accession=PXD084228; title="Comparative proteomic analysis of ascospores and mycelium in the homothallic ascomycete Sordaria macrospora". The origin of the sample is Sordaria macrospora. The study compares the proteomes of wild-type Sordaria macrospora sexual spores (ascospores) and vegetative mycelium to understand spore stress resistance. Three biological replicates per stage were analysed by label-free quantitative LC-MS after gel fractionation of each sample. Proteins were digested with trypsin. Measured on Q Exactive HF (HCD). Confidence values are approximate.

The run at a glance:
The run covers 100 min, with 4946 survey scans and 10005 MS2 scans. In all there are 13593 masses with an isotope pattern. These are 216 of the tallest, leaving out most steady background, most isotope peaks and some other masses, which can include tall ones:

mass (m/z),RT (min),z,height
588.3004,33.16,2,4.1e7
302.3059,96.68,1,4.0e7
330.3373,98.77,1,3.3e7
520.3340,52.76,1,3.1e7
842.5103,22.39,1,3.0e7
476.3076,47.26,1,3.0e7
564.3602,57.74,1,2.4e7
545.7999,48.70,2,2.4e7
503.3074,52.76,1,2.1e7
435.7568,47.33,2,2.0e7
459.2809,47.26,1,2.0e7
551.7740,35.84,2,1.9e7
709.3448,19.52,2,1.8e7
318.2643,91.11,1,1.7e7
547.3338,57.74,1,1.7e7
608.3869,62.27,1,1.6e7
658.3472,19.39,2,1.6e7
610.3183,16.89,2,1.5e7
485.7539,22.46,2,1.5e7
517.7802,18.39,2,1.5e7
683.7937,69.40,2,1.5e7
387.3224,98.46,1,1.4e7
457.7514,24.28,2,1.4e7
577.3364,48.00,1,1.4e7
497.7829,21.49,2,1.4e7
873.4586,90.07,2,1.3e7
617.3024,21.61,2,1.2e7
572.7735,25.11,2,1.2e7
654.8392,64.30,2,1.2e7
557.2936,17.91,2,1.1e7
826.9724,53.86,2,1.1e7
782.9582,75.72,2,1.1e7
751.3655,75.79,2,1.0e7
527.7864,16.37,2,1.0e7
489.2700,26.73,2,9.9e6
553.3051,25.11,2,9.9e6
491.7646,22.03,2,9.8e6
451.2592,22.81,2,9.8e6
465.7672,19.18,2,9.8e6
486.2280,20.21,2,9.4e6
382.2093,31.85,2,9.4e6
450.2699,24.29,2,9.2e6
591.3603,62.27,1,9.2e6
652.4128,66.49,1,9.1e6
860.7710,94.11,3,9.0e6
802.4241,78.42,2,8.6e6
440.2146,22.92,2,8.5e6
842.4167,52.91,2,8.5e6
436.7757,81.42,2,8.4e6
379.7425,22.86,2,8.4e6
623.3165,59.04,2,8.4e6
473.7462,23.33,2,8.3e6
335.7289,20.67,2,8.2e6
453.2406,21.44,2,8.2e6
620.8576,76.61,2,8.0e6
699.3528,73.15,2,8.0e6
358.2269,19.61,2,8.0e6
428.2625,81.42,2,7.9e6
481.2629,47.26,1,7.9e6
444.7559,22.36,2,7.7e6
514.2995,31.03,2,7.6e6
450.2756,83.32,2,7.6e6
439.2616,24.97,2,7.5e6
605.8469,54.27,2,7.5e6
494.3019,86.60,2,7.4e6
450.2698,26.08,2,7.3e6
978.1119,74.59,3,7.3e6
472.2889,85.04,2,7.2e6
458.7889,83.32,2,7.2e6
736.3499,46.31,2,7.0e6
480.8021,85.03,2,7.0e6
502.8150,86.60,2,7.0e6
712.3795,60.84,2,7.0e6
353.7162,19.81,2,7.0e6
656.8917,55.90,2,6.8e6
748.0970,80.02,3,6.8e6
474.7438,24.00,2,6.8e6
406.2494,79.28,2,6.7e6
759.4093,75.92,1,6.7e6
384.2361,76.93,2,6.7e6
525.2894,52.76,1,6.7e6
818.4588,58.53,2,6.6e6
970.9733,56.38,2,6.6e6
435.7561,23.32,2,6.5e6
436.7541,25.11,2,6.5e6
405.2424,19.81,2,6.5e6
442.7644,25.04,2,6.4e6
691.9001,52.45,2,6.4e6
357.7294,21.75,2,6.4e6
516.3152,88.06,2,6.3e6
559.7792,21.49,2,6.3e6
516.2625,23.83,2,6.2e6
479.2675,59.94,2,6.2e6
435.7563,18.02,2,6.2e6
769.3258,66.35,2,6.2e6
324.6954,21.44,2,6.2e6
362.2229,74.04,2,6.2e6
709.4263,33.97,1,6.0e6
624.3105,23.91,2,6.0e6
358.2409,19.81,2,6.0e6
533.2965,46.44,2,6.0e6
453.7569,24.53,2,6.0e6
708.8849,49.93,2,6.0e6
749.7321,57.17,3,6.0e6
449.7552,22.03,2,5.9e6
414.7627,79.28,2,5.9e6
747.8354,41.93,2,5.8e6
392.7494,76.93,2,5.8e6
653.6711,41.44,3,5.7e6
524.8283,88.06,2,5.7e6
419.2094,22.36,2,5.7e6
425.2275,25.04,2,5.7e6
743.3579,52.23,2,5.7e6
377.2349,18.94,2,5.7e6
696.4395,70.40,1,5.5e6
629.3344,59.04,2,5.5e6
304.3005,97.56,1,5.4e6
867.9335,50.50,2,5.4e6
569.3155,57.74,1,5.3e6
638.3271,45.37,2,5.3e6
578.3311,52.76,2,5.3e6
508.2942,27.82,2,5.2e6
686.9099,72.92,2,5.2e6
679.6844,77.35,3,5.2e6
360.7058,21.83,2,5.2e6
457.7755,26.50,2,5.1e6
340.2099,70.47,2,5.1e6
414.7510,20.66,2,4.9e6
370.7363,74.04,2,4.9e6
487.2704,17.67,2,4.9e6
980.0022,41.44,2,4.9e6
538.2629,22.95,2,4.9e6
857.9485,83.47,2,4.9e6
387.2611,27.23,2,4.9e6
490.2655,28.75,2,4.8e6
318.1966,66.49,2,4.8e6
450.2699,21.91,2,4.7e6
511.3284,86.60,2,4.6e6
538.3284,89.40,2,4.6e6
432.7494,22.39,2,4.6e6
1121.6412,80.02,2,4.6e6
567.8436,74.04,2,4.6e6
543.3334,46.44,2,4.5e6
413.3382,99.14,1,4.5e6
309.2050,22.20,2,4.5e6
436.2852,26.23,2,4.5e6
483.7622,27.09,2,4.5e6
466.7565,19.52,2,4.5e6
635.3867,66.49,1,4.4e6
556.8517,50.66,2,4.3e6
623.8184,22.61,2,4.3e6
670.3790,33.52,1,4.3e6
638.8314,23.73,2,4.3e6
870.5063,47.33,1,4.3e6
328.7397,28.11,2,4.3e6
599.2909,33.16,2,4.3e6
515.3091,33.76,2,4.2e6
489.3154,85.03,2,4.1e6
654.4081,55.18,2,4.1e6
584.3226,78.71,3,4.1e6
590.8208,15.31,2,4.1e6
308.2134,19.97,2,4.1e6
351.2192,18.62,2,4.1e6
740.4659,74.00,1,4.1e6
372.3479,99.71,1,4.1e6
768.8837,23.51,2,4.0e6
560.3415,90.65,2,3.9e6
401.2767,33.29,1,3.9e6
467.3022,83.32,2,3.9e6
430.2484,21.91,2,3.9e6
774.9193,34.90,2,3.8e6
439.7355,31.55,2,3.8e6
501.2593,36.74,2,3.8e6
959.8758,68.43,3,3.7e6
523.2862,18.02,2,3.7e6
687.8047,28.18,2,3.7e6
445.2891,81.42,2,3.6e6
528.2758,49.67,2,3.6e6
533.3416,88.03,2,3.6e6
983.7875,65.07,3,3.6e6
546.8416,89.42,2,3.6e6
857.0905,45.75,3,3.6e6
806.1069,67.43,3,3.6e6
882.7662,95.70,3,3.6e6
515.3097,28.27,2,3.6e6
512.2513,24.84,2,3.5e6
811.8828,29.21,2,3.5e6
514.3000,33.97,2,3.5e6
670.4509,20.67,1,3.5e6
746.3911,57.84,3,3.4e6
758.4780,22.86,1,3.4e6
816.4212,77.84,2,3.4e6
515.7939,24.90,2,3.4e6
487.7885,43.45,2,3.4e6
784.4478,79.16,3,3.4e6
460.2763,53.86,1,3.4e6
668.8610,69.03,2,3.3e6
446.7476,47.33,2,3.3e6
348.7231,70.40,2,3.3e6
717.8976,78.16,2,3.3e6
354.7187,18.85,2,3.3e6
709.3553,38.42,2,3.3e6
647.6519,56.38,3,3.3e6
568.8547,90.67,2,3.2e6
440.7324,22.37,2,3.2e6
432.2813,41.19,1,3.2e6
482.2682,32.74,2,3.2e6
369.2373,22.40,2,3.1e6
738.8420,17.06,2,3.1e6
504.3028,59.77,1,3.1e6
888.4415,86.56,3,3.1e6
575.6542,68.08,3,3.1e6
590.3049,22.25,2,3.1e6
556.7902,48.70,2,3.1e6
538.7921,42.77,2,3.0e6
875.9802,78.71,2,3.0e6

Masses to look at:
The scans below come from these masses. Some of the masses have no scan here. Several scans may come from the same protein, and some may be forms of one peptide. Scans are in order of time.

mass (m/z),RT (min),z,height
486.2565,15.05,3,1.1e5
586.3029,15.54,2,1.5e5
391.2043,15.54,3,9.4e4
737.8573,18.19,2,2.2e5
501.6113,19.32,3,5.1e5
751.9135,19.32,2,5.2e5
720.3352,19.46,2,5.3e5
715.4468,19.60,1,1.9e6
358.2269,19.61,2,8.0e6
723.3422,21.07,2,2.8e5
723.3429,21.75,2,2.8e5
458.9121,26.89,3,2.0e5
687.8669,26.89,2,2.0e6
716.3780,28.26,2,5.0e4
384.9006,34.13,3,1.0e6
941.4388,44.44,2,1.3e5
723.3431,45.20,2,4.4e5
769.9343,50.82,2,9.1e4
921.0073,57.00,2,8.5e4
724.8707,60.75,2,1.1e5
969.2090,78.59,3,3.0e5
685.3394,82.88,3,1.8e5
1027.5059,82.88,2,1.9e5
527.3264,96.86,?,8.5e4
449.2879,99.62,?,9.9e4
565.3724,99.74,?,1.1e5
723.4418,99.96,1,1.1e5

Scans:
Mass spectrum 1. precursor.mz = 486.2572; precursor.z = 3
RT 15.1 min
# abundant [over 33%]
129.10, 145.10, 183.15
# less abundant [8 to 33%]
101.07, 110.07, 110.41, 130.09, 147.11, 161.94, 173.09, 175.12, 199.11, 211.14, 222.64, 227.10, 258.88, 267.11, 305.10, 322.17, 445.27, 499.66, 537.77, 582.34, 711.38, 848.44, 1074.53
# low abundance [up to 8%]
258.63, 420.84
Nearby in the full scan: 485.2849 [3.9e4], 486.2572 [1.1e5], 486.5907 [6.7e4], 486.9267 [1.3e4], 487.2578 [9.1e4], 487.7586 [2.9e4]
Ions assigned: 147.11 [y1] | 445.27 [y5] | 582.34 [y6] | 711.38 [y7] | 848.44 [y8] | 1074.53 [y10] | 537.77 [y10^2+] | 173.09 [b2] | 129.10 [y1-18] | 130.09 [y1-17] | 145.10 [a2] | 183.15 [PL-28 internal] | 199.11 [PE-28 internal] | 211.14 [PL internal] | 227.10 [PE internal] | 267.11 [EH internal] | 110.07 [Imm-H]
Ranked matches: {"TAPLPEHEHGAGIK": 0.99}

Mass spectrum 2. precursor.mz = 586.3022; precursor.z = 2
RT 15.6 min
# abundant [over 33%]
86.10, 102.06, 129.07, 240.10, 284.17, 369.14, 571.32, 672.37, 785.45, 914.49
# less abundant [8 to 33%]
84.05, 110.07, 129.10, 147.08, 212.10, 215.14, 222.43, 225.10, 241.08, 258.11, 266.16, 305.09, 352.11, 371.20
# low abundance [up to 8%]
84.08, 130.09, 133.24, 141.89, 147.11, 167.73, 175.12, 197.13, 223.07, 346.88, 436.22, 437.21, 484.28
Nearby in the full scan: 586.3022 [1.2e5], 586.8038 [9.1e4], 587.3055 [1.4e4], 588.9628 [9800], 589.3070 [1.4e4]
Ions assigned: 147.11 [y1] | 284.17 [y2] | 371.20 [y3] | 484.28 [y4] | 571.32 [y5] | 672.37 [y6] | 785.45 [y7] | 914.49 [y8] | 258.11 [b2] | 129.10 [y1-18] | 130.09 [y1-17] | 266.16 [y2-18] | 240.10 [b2-18] | 241.08 [b2-17] | 369.14 [b3-18] | 102.06 [a1] | 197.13 [IT-18 internal] | 215.14 [IT internal] | 225.10 [SH internal] | 84.05 [Imm-E-18] | 84.08 [Imm-K-17] | 86.10 [Imm-L/I] | 110.07 [Imm-H]
Ranked matches: {"EQEITSLSHK": 0.99}

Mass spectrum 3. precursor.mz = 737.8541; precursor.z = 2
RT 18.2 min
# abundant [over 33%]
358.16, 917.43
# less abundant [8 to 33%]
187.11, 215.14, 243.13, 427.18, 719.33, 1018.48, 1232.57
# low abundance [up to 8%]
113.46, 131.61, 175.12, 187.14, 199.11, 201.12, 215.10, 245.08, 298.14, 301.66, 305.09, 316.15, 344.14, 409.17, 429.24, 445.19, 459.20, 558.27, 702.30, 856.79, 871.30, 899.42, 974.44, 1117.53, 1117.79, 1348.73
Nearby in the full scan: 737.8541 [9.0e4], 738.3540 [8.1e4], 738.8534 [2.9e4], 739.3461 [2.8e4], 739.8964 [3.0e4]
Ions assigned: 175.12 [y1] | 719.33 [y6] | 917.43 [y8] | 1018.48 [y9] | 1117.53 [y10] | 1232.57 [y11] | 243.13 [b2] | 358.16 [b3] | 558.27 [b5] | 702.30 [y6-17] | 899.42 [y8-18] | 215.14 [a2] | 187.11 [DV-28 internal] | 199.11 [TP internal] | 201.12 [VT internal] | 215.10 [DV internal] | 245.08 [ED internal] | 298.14 [DVT-18 internal] | 316.15 [DVT internal] | 344.14 [EDV internal] | 445.19 [EDVT internal]
Ranked matches: {"IEDVTPTPSD(+57.02)STR": 0.70, "something else": 0.30}

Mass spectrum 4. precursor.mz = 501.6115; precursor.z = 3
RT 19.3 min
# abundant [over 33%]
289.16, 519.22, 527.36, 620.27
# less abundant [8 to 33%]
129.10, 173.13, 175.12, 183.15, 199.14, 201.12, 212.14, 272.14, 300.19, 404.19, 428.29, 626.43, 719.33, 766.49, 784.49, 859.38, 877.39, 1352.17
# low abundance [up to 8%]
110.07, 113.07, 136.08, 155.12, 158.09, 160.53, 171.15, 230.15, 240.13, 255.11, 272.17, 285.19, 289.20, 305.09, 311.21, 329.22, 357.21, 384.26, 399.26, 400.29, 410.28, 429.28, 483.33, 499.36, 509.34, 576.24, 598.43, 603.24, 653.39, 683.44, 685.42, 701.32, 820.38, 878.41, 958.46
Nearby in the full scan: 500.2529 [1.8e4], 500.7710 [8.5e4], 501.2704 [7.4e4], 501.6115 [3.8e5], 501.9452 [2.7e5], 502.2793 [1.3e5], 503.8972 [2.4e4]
Ions assigned: 175.12 [y1] | 289.16 [y2] | 404.19 [y3] | 519.22 [y4] | 620.27 [y5] | 719.33 [y6] | 820.38 [y7] | 877.39 [y8] | 230.15 [b2] | 329.22 [b3] | 428.29 [b4] | 527.36 [b5] | 626.43 [b6] | 683.44 [b7] | 784.49 [b8] | 158.09 [y1-17] | 272.14 [y2-17] | 603.24 [y5-17] | 701.32 [y6-18] | 859.38 [y8-18] | 958.46 [y9-18] | 212.14 [b2-18] | 311.21 [b3-18] | 410.28 [b4-18] | 509.34 [b5-18] | 766.49 [b8-18] | 400.29 [a4] | 499.36 [a5] | 598.43 [a6] | 171.15 [VV-28 internal] | 173.13 [TV-28 internal] | 199.14 [VV internal] | 201.12 [TV internal] | 300.19 [TVV internal] | 357.21 [VVGT internal] | 399.26 [TVVV internal]
Ranked matches: {"KTVVVVGTVTDDNR": 0.99}

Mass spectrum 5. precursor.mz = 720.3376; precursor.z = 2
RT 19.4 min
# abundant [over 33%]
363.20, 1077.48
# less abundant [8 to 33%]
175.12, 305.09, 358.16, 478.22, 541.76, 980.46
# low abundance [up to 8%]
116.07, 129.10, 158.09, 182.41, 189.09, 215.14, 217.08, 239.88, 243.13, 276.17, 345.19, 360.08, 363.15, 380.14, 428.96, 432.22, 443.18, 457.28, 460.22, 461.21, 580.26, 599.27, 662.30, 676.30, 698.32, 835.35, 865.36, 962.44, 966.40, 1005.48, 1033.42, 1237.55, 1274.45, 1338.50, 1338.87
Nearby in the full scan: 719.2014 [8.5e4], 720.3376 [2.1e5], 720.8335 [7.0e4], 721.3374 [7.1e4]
Ions assigned: 175.12 [y1] | 276.17 [y2] | 363.20 [y3] | 478.22 [y4] | 662.30 [y6] | 599.27 [y11^2+] | 243.13 [b2] | 380.14 [b3] | 580.26 [b5] | 962.44 [b9] | 1077.48 [b10] | 158.09 [y1-17] | 345.19 [y3-18] | 460.22 [y4-18] | 461.21 [b4-18] | 215.14 [a2] | 189.09 [ST internal]
Ranked matches: {"IEDVTPTPSDSTR and a sodium ion in place of a proton (+21.982 Da), position not fixed by the fragments": 0.90}

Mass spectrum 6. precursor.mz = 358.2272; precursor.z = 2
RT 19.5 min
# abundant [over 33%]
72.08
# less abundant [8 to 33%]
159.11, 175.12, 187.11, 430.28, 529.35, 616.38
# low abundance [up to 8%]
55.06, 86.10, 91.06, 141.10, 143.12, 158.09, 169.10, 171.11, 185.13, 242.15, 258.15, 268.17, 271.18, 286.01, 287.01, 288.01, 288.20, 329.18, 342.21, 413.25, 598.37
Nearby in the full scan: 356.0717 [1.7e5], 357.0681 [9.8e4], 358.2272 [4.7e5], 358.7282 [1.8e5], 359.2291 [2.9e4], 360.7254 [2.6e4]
Ions assigned: 175.12 [y1] | 288.20 [y2] | 430.28 [y4] | 529.35 [y5] | 616.38 [y6] | 187.11 [b2] | 158.09 [y1-17] | 271.18 [y2-17] | 342.21 [y3-17] | 413.25 [y4-17] | 598.37 [y6-18] | 169.10 [b2-18] | 268.17 [b3-18] | 159.11 [a2] | 143.12 [VA-28 internal] | 171.11 [VA internal] | 185.13 [AL internal] | 242.15 [VAA internal] | 258.15 [SVA internal] | 329.18 [SVAA internal] | 72.08 [Imm-V] | 86.10 [Imm-L/I]
Ranked matches: {"VSVAALR": 0.99}

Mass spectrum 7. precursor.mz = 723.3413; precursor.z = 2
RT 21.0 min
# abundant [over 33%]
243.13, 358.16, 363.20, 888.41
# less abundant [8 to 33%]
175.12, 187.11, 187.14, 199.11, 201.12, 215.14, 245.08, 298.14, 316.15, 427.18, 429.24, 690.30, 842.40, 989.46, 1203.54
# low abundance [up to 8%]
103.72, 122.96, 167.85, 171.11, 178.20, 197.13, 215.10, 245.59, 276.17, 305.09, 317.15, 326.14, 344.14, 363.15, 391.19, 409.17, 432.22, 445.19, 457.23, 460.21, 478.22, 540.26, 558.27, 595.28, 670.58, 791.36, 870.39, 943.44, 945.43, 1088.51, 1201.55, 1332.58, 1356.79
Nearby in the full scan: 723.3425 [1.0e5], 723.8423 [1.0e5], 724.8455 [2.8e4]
Compared with scan 5, this peptide measures about 6.01 Da heavier. Shared peaks include scan 5's b2, y1, y2, y3 and y4.
Ions assigned: 175.12 [y1] | 276.17 [y2] | 363.20 [y3] | 478.22 [y4] | 690.30 [y6] | 888.41 [y8] | 989.46 [y9] | 1088.51 [y10] | 1203.54 [y11] | 1332.58 [y12] | 243.13 [b2] | 358.16 [b3] | 457.23 [b4] | 558.27 [b5] | 460.21 [y4-18] | 870.39 [y8-18] | 540.26 [b5-18] | 215.14 [a2] | 429.24 [a4] | 171.11 [TP-28 internal] | 187.11 [DV-28 internal] | 199.11 [TP internal] | 201.12 [VT internal] | 215.10 [DV internal] | 245.08 [ED internal] | 298.14 [DVT-18 internal] | 316.15 [DVT internal] | 326.14 [EDV-18 internal] | 344.14 [EDV internal] | 445.19 [EDVT internal]
Ranked matches: {"IEDVTPTPS(+27.99)DSTR": 0.85, "something else": 0.15}

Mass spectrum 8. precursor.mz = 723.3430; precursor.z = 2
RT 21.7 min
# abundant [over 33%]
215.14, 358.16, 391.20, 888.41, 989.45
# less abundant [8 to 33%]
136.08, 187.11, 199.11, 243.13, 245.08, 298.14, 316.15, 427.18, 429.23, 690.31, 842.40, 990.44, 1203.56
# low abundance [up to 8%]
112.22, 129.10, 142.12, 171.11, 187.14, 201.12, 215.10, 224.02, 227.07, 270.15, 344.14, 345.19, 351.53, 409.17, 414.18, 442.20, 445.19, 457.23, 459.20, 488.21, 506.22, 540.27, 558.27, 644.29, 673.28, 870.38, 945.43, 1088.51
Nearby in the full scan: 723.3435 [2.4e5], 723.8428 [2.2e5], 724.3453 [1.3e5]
Same precursor as scan 7. A modification may sit on another residue here, which would move the fragments between the two sites. Shared peaks include that scan's b3, b4, b5, y6, y8, y9, y10 and y11.
Ions assigned: 391.20 [y3] | 506.22 [y4] | 690.31 [y6] | 888.41 [y8] | 989.45 [y9] | 1088.51 [y10] | 1203.56 [y11] | 243.13 [b2] | 358.16 [b3] | 457.23 [b4] | 558.27 [b5] | 488.21 [y4-18] | 673.28 [y6-17] | 870.38 [y8-18] | 540.27 [b5-18] | 215.14 [a2] | 429.23 [a4] | 171.11 [TP-28 internal] | 187.11 [DV-28 internal] | 199.11 [TP internal] | 201.12 [VT internal] | 215.10 [DV internal] | 227.07 [ED-18 internal] | 245.08 [ED internal] | 298.14 [DVT-18 internal] | 316.15 [DVT internal] | 344.14 [EDV internal]
Ranked matches: {"IEDVTPTPSDS(+27.99)TR": 0.65, "IEDVTPTPSDST(+27.99)R": 0.20, "something else": 0.15}
These differ only in where the modification sits.

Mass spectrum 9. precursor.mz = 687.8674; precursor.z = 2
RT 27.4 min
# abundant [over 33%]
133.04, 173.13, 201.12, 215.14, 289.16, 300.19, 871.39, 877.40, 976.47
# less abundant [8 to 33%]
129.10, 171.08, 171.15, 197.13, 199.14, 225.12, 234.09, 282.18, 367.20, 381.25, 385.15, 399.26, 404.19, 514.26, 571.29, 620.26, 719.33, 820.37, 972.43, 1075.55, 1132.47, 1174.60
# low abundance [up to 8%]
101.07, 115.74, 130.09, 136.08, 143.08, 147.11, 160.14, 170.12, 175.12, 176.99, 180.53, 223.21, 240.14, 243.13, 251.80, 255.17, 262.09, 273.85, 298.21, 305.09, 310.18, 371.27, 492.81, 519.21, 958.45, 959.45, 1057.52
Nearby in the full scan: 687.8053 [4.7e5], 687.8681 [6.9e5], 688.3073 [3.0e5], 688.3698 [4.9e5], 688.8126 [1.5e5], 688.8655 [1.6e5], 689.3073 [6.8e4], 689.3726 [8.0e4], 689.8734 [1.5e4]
Against scan 4, the neutral mass is about 128.09 Da lighter. Recurring here: scan 4's y1, y2, y3, y4, y5, y6, y7 and y8. Moved by the same mass: that scan's b3 to 201.12 (b2 here), b4 to 300.19 (b3 here), b5 to 399.26 (b4 here).
Ions assigned: 175.12 [y1] | 289.16 [y2] | 404.19 [y3] | 519.21 [y4] | 620.26 [y5] | 719.33 [y6] | 820.37 [y7] | 877.40 [y8] | 976.47 [y9] | 1075.55 [y10] | 1174.60 [y11] | 201.12 [b2] | 300.19 [b3] | 399.26 [b4] | 958.45 [y9-18] | 959.45 [y9-17] | 1057.52 [y10-18] | 282.18 [b3-18] | 381.25 [b4-18] | 173.13 [a2] | 371.27 [a4] | 171.15 [VV-28 internal] | 199.14 [VV internal] | 298.21 [VVV internal]
Ranked matches: {"TVVVVGTVTDDNR": 0.99}

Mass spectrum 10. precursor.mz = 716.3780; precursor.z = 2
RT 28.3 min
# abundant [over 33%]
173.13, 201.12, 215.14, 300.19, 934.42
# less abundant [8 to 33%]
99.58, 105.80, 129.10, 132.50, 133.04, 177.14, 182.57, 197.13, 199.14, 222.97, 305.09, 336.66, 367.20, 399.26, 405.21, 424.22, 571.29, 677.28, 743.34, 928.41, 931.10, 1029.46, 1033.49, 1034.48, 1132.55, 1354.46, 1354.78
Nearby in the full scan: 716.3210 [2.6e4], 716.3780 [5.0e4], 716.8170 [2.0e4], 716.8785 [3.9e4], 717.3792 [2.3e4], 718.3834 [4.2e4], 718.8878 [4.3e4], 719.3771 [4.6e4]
Ions assigned: 677.28 [y5] | 934.42 [y8] | 1033.49 [y9] | 1132.55 [y10] | 201.12 [b2] | 300.19 [b3] | 399.26 [b4] | 173.13 [a2] | 199.14 [VV internal]
Ranked matches: {"TVVVVGTVTD(+57.02)DNR": 0.20, "TVVVVGTVTDD(+57.02)NR": 0.20, "something else": 0.60}
These differ only in where the modification sits.

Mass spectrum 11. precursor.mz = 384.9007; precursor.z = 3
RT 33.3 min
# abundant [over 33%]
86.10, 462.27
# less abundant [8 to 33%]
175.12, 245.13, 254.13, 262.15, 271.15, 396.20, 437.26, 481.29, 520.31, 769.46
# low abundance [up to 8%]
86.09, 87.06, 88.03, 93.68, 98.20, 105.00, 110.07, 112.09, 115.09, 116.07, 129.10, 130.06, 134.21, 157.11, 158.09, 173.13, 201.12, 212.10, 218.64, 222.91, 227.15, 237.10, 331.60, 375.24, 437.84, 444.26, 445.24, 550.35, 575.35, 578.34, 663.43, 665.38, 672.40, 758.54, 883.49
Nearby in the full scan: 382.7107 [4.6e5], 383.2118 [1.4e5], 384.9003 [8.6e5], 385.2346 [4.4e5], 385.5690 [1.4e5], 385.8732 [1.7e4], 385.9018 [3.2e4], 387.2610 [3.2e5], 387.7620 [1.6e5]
Ions assigned: 175.12 [y1] | 262.15 [y2] | 375.24 [y3] | 462.27 [y4] | 575.35 [y5] | 672.40 [y6] | 769.46 [y7] | 520.31 [y9^2+] | 481.29 [b4] | 578.34 [b5] | 157.11 [y1-18] | 158.09 [y1-17] | 245.13 [y2-17] | 444.26 [y4-18] | 445.24 [y4-17] | 437.26 [b8-18^2+] | 550.35 [a5] | 173.13 [IS-28 internal] | 201.12 [IS internal] | 271.15 [NR internal] | 86.10 [Imm-L/I] | 87.06 [Imm-N] | 112.09 [Imm-R-17]
Ranked matches: {"INRPPISLSR": 0.99}

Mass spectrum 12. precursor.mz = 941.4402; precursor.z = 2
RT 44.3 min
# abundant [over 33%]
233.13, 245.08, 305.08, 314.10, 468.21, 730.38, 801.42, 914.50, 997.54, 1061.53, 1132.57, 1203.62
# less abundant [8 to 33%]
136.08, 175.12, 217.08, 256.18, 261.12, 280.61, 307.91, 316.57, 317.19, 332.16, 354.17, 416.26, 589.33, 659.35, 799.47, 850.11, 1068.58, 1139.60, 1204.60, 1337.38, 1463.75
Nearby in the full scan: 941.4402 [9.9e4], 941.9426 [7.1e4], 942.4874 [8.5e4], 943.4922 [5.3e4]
Ions assigned: 175.12 [y1] | 317.19 [y3] | 416.26 [y4] | 659.35 [y6] | 730.38 [y7] | 801.42 [y8] | 914.50 [y9] | 1061.53 [y10] | 1132.57 [y11] | 1203.62 [y12] | 1463.75 [y14] | 245.08 [b2] | 997.54 [y10-64] | 1068.58 [y11-64] | 314.10 [b3-18] | 217.08 [a2] | 233.13 [PY-28 internal] | 261.12 [PY internal] | 332.16 [PYA internal] | 136.08 [Imm-Y]
Ranked matches: {"DESSPYAAM(+15.99)LAAQDVAAR": 0.99}

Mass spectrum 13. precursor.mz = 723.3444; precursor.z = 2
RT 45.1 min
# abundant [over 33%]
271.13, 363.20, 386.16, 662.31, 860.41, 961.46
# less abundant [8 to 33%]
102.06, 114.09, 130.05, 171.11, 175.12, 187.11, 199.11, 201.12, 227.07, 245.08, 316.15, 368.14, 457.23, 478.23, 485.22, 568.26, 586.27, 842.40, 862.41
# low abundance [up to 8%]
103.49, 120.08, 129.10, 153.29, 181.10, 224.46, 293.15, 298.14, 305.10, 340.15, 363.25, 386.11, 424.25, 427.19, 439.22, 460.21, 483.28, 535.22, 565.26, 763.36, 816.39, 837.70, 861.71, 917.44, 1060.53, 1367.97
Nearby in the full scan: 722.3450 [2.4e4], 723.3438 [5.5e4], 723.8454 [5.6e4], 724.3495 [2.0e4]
Same precursor as scan 7, but 24 min later. A modification may sit on another residue here, which would move the fragments between the two sites. Shared peaks include that scan's y1, y3 and y4.
Ions assigned: 175.12 [y1] | 363.20 [y3] | 478.23 [y4] | 565.26 [y5] | 662.31 [y6] | 763.36 [y7] | 860.41 [y8] | 961.46 [y9] | 1060.53 [y10] | 271.13 [b2] | 386.16 [b3] | 485.22 [b4] | 586.27 [b5] | 460.21 [y4-18] | 842.40 [y8-18] | 368.14 [b3-18] | 568.26 [b5-18] | 114.09 [a1] | 457.23 [a4] | 171.11 [TP-28 internal] | 181.10 [TP-18 internal] | 199.11 [TP internal] | 201.12 [VT internal] | 227.07 [ED-18 internal] | 245.08 [ED internal] | 298.14 [DVT-18 internal] | 316.15 [DVT internal] | 102.06 [Imm-E]
Ranked matches: {"(+27.99)-IEDVTPTPSDSTR": 0.85, "something else": 0.15}

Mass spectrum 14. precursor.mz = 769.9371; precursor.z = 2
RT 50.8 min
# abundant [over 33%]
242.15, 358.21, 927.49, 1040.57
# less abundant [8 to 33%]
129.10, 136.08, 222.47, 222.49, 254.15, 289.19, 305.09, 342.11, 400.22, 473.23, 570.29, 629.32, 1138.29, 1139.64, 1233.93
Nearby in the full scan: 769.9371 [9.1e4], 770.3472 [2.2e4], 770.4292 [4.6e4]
Ions assigned: 358.21 [y3] | 473.23 [y4] | 629.32 [y6] | 927.49 [y9] | 1040.57 [y10] | 1139.64 [y11] | 400.22 [b4] | 129.10 [y1-18] | 254.15 [b3-18] | 242.15 [IQ internal]
Ranked matches: {"ASIQVLGLQGVDPNK": 0.90}

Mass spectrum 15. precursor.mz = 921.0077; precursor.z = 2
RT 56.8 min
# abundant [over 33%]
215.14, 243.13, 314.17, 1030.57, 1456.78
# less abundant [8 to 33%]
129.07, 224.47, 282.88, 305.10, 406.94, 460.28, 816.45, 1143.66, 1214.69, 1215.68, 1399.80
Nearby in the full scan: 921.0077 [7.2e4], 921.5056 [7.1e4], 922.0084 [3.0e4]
Ions assigned: 460.28 [y4] | 816.45 [y7] | 1030.57 [y9] | 1143.66 [y10] | 1214.69 [y11] | 1399.80 [y13] | 1456.78 [y14] | 243.13 [b2] | 314.17 [b3] | 215.14 [a2] | 129.07 [AG internal]
Ranked matches: {"IEAAGGQAITLDQLALEK": 0.99}

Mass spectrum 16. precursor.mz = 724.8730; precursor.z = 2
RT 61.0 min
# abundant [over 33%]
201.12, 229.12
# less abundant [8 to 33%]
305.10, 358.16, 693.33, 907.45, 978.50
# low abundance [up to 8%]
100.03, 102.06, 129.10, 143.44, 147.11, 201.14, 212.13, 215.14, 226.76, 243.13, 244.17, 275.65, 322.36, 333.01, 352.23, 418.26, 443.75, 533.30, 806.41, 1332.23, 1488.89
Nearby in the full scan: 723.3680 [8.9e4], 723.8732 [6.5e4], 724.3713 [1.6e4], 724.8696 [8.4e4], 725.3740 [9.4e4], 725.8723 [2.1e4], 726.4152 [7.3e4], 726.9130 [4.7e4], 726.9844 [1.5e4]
Ions assigned: 147.11 [y1] | 418.26 [y4] | 533.30 [y5] | 693.33 [y6] | 806.41 [y7] | 907.45 [y8] | 978.50 [y9] | 229.12 [b2] | 358.16 [b3] | 129.10 [y1-18] | 201.12 [a2] | 215.14 [TI internal] | 243.13 [IE internal] | 102.06 [Imm-E]
Ranked matches: {"DIELATIC(+57.02)DSLAK": 0.99}

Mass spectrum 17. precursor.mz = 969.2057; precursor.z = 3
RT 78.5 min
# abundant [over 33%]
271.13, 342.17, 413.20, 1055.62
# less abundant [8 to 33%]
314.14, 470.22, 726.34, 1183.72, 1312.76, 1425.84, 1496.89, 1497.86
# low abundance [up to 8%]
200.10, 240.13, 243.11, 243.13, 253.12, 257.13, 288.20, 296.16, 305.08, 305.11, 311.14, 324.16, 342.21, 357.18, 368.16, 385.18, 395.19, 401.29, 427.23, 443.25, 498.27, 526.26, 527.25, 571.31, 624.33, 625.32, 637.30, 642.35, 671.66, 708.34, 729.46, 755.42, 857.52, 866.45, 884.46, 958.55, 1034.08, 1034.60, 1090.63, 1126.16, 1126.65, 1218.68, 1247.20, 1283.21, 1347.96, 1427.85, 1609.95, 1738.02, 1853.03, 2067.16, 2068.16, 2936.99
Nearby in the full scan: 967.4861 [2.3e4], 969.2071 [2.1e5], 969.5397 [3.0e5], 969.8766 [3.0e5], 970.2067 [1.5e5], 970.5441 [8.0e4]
Ions assigned: 288.20 [y2] | 401.29 [y3] | 729.46 [y6] | 857.52 [y8] | 958.55 [y9] | 1055.62 [y10] | 1183.72 [y11] | 1312.76 [y12] | 1425.84 [y13] | 1496.89 [y14] | 1609.95 [y15] | 1738.02 [y16] | 1853.03 [y17] | 2067.16 [y19] | 1034.08 [y19^2+] | 1090.63 [y20^2+] | 1126.16 [y21^2+] | 1218.68 [y23^2+] | 1247.20 [y24^2+] | 271.13 [b2] | 342.17 [b3] | 413.20 [b4] | 470.22 [b5] | 527.25 [b6] | 726.34 [b8] | 253.12 [b2-18] | 324.16 [b3-18] | 395.19 [b4-18] | 637.30 [b7-18] | 708.34 [b8-18] | 243.13 [a2] | 200.10 [QA internal] | 243.11 [GGQ internal] | 257.13 [GQA internal] | 314.14 [AGGQ internal] | 443.25 [ITLD internal] | 2068.16 [y19 isotope]
Ranked matches: {"(+27.99)-IEAAGGQAITLDQLALEKPTGANTLLLR": 0.90}

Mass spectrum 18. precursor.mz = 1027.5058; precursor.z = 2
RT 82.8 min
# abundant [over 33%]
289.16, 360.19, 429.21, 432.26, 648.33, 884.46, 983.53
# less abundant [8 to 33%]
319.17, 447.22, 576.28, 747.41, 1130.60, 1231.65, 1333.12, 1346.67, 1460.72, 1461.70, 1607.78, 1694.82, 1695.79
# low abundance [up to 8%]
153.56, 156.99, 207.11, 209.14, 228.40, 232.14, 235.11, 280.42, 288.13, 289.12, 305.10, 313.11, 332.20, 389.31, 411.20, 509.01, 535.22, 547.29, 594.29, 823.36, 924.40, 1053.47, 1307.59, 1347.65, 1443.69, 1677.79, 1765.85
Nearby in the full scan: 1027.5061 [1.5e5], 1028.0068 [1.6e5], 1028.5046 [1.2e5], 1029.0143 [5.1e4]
Ions assigned: 232.14 [y2] | 319.17 [y3] | 432.26 [y4] | 547.29 [y5] | 648.33 [y6] | 747.41 [y7] | 884.46 [y8] | 983.53 [y9] | 1130.60 [y10] | 1231.65 [y11] | 1346.67 [y12] | 1460.72 [y13] | 1607.78 [y14] | 1694.82 [y15] | 1765.85 [y16] | 289.16 [b2] | 360.19 [b3] | 447.22 [b4] | 594.29 [b5] | 823.36 [b7] | 1443.69 [y13-17] | 1677.79 [y15-17] | 429.21 [b4-18] | 576.28 [b5-18] | 1053.47 [b9-18] | 332.20 [a3] | 207.11 [SF-28 internal] | 235.11 [SF internal]
Ranked matches: {"(+27.99)-IFASFNDTFVHVTDLSGR": 0.90}

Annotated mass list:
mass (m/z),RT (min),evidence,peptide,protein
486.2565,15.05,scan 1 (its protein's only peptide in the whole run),TAPLPEHEHGAGIK,Uncharacterized protein (A0A8S8ZG55) (rests on one peptide)
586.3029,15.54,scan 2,EQEITSLSHK,Tropomyosin (A0A8S9A0W7)
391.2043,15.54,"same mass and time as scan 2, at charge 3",EQEITSLSHK,Tropomyosin (A0A8S9A0W7)
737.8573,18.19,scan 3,IEDVTPTPSD(+57.02)STR (uncertain),"40S ribosomal protein S14 (A0A8S8ZK84), if the peptide is right"
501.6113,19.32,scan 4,KTVVVVGTVTDDNR,Large ribosomal subunit protein uL15/eL18 domain-containing protein (A0A8S8ZWQ9)
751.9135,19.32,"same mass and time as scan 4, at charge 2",KTVVVVGTVTDDNR,Large ribosomal subunit protein uL15/eL18 domain-containing protein (A0A8S8ZWQ9)
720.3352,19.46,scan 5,IEDVTPTPSDSTR with a sodium ion in place of a proton (+21.982 Da) (unlocalised),40S ribosomal protein S14 (A0A8S8ZK84)
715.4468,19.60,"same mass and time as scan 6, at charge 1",VSVAALR,Large ribosomal subunit protein uL15/eL18 domain-containing protein (A0A8S8ZWQ9)
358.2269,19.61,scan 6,VSVAALR,Large ribosomal subunit protein uL15/eL18 domain-containing protein (A0A8S8ZWQ9)
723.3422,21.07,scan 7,IEDVTPTPS(+27.99)DSTR,40S ribosomal protein S14 (A0A8S8ZK84)
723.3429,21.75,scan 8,IEDVTPTPSDS(+27.99)TR (site uncertain),40S ribosomal protein S14 (A0A8S8ZK84)
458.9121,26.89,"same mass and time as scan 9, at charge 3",TVVVVGTVTDDNR,Large ribosomal subunit protein uL15/eL18 domain-containing protein (A0A8S8ZWQ9)
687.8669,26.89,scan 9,TVVVVGTVTDDNR,Large ribosomal subunit protein uL15/eL18 domain-containing protein (A0A8S8ZWQ9)
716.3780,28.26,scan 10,TVVVVGTVTD(+57.02)DNR (only a guess),"Large ribosomal subunit protein uL15/eL18 domain-containing protein (A0A8S8ZWQ9), if the peptide is right"
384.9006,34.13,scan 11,INRPPISLSR,Large ribosomal subunit protein uL15/eL18 domain-containing protein (A0A8S8ZWQ9)
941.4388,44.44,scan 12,DESSPYAAM(+15.99)LAAQDVAAR,40S ribosomal protein S14 (A0A8S8ZK84)
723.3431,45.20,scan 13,(+27.99)-IEDVTPTPSDSTR,40S ribosomal protein S14 (A0A8S8ZK84)
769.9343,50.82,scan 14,ASIQVLGLQGVDPNK,"Monothiol glutaredoxin-5, mitochondrial (A0A8S9A1R8)"
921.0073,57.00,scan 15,IEAAGGQAITLDQLALEK,Large ribosomal subunit protein uL15/eL18 domain-containing protein (A0A8S8ZWQ9)
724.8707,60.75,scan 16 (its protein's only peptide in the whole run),DIELATIC(+57.02)DSLAK,4a-hydroxytetrahydrobiopterin dehydratase (A0A8S8ZTC7) (rests on one peptide)
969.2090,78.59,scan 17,(+27.99)-IEAAGGQAITLDQLALEKPTGANTLLLR,Large ribosomal subunit protein uL15/eL18 domain-containing protein (A0A8S8ZWQ9)
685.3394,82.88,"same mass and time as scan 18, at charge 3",(+27.99)-IFASFNDTFVHVTDLSGR,40S ribosomal protein S14 (A0A8S8ZK84)
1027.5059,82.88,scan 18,(+27.99)-IFASFNDTFVHVTDLSGR,40S ribosomal protein S14 (A0A8S8ZK84)
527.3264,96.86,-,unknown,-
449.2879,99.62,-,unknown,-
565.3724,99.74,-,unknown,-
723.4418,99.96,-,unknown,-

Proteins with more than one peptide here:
- Scans 4, 6, 9, 11, 15 and 17: 6 peptides of Large ribosomal subunit protein uL15/eL18 domain-containing protein (SMACR_06165, A0A8S8ZWQ9). These scans cover residues 4-13, 25-38, 45-51 and 60-87 of its 132 residues. Scan 10 may belong here too.
- Scans 5, 7, 8, 12, 13 and 18: 3 peptides of 40S ribosomal protein S14 (SMACR_02109, A0A8S8ZK84). These scans cover residues 32-49, 66-83 and 128-140 of its 150 residues. Scan 3 may belong here too.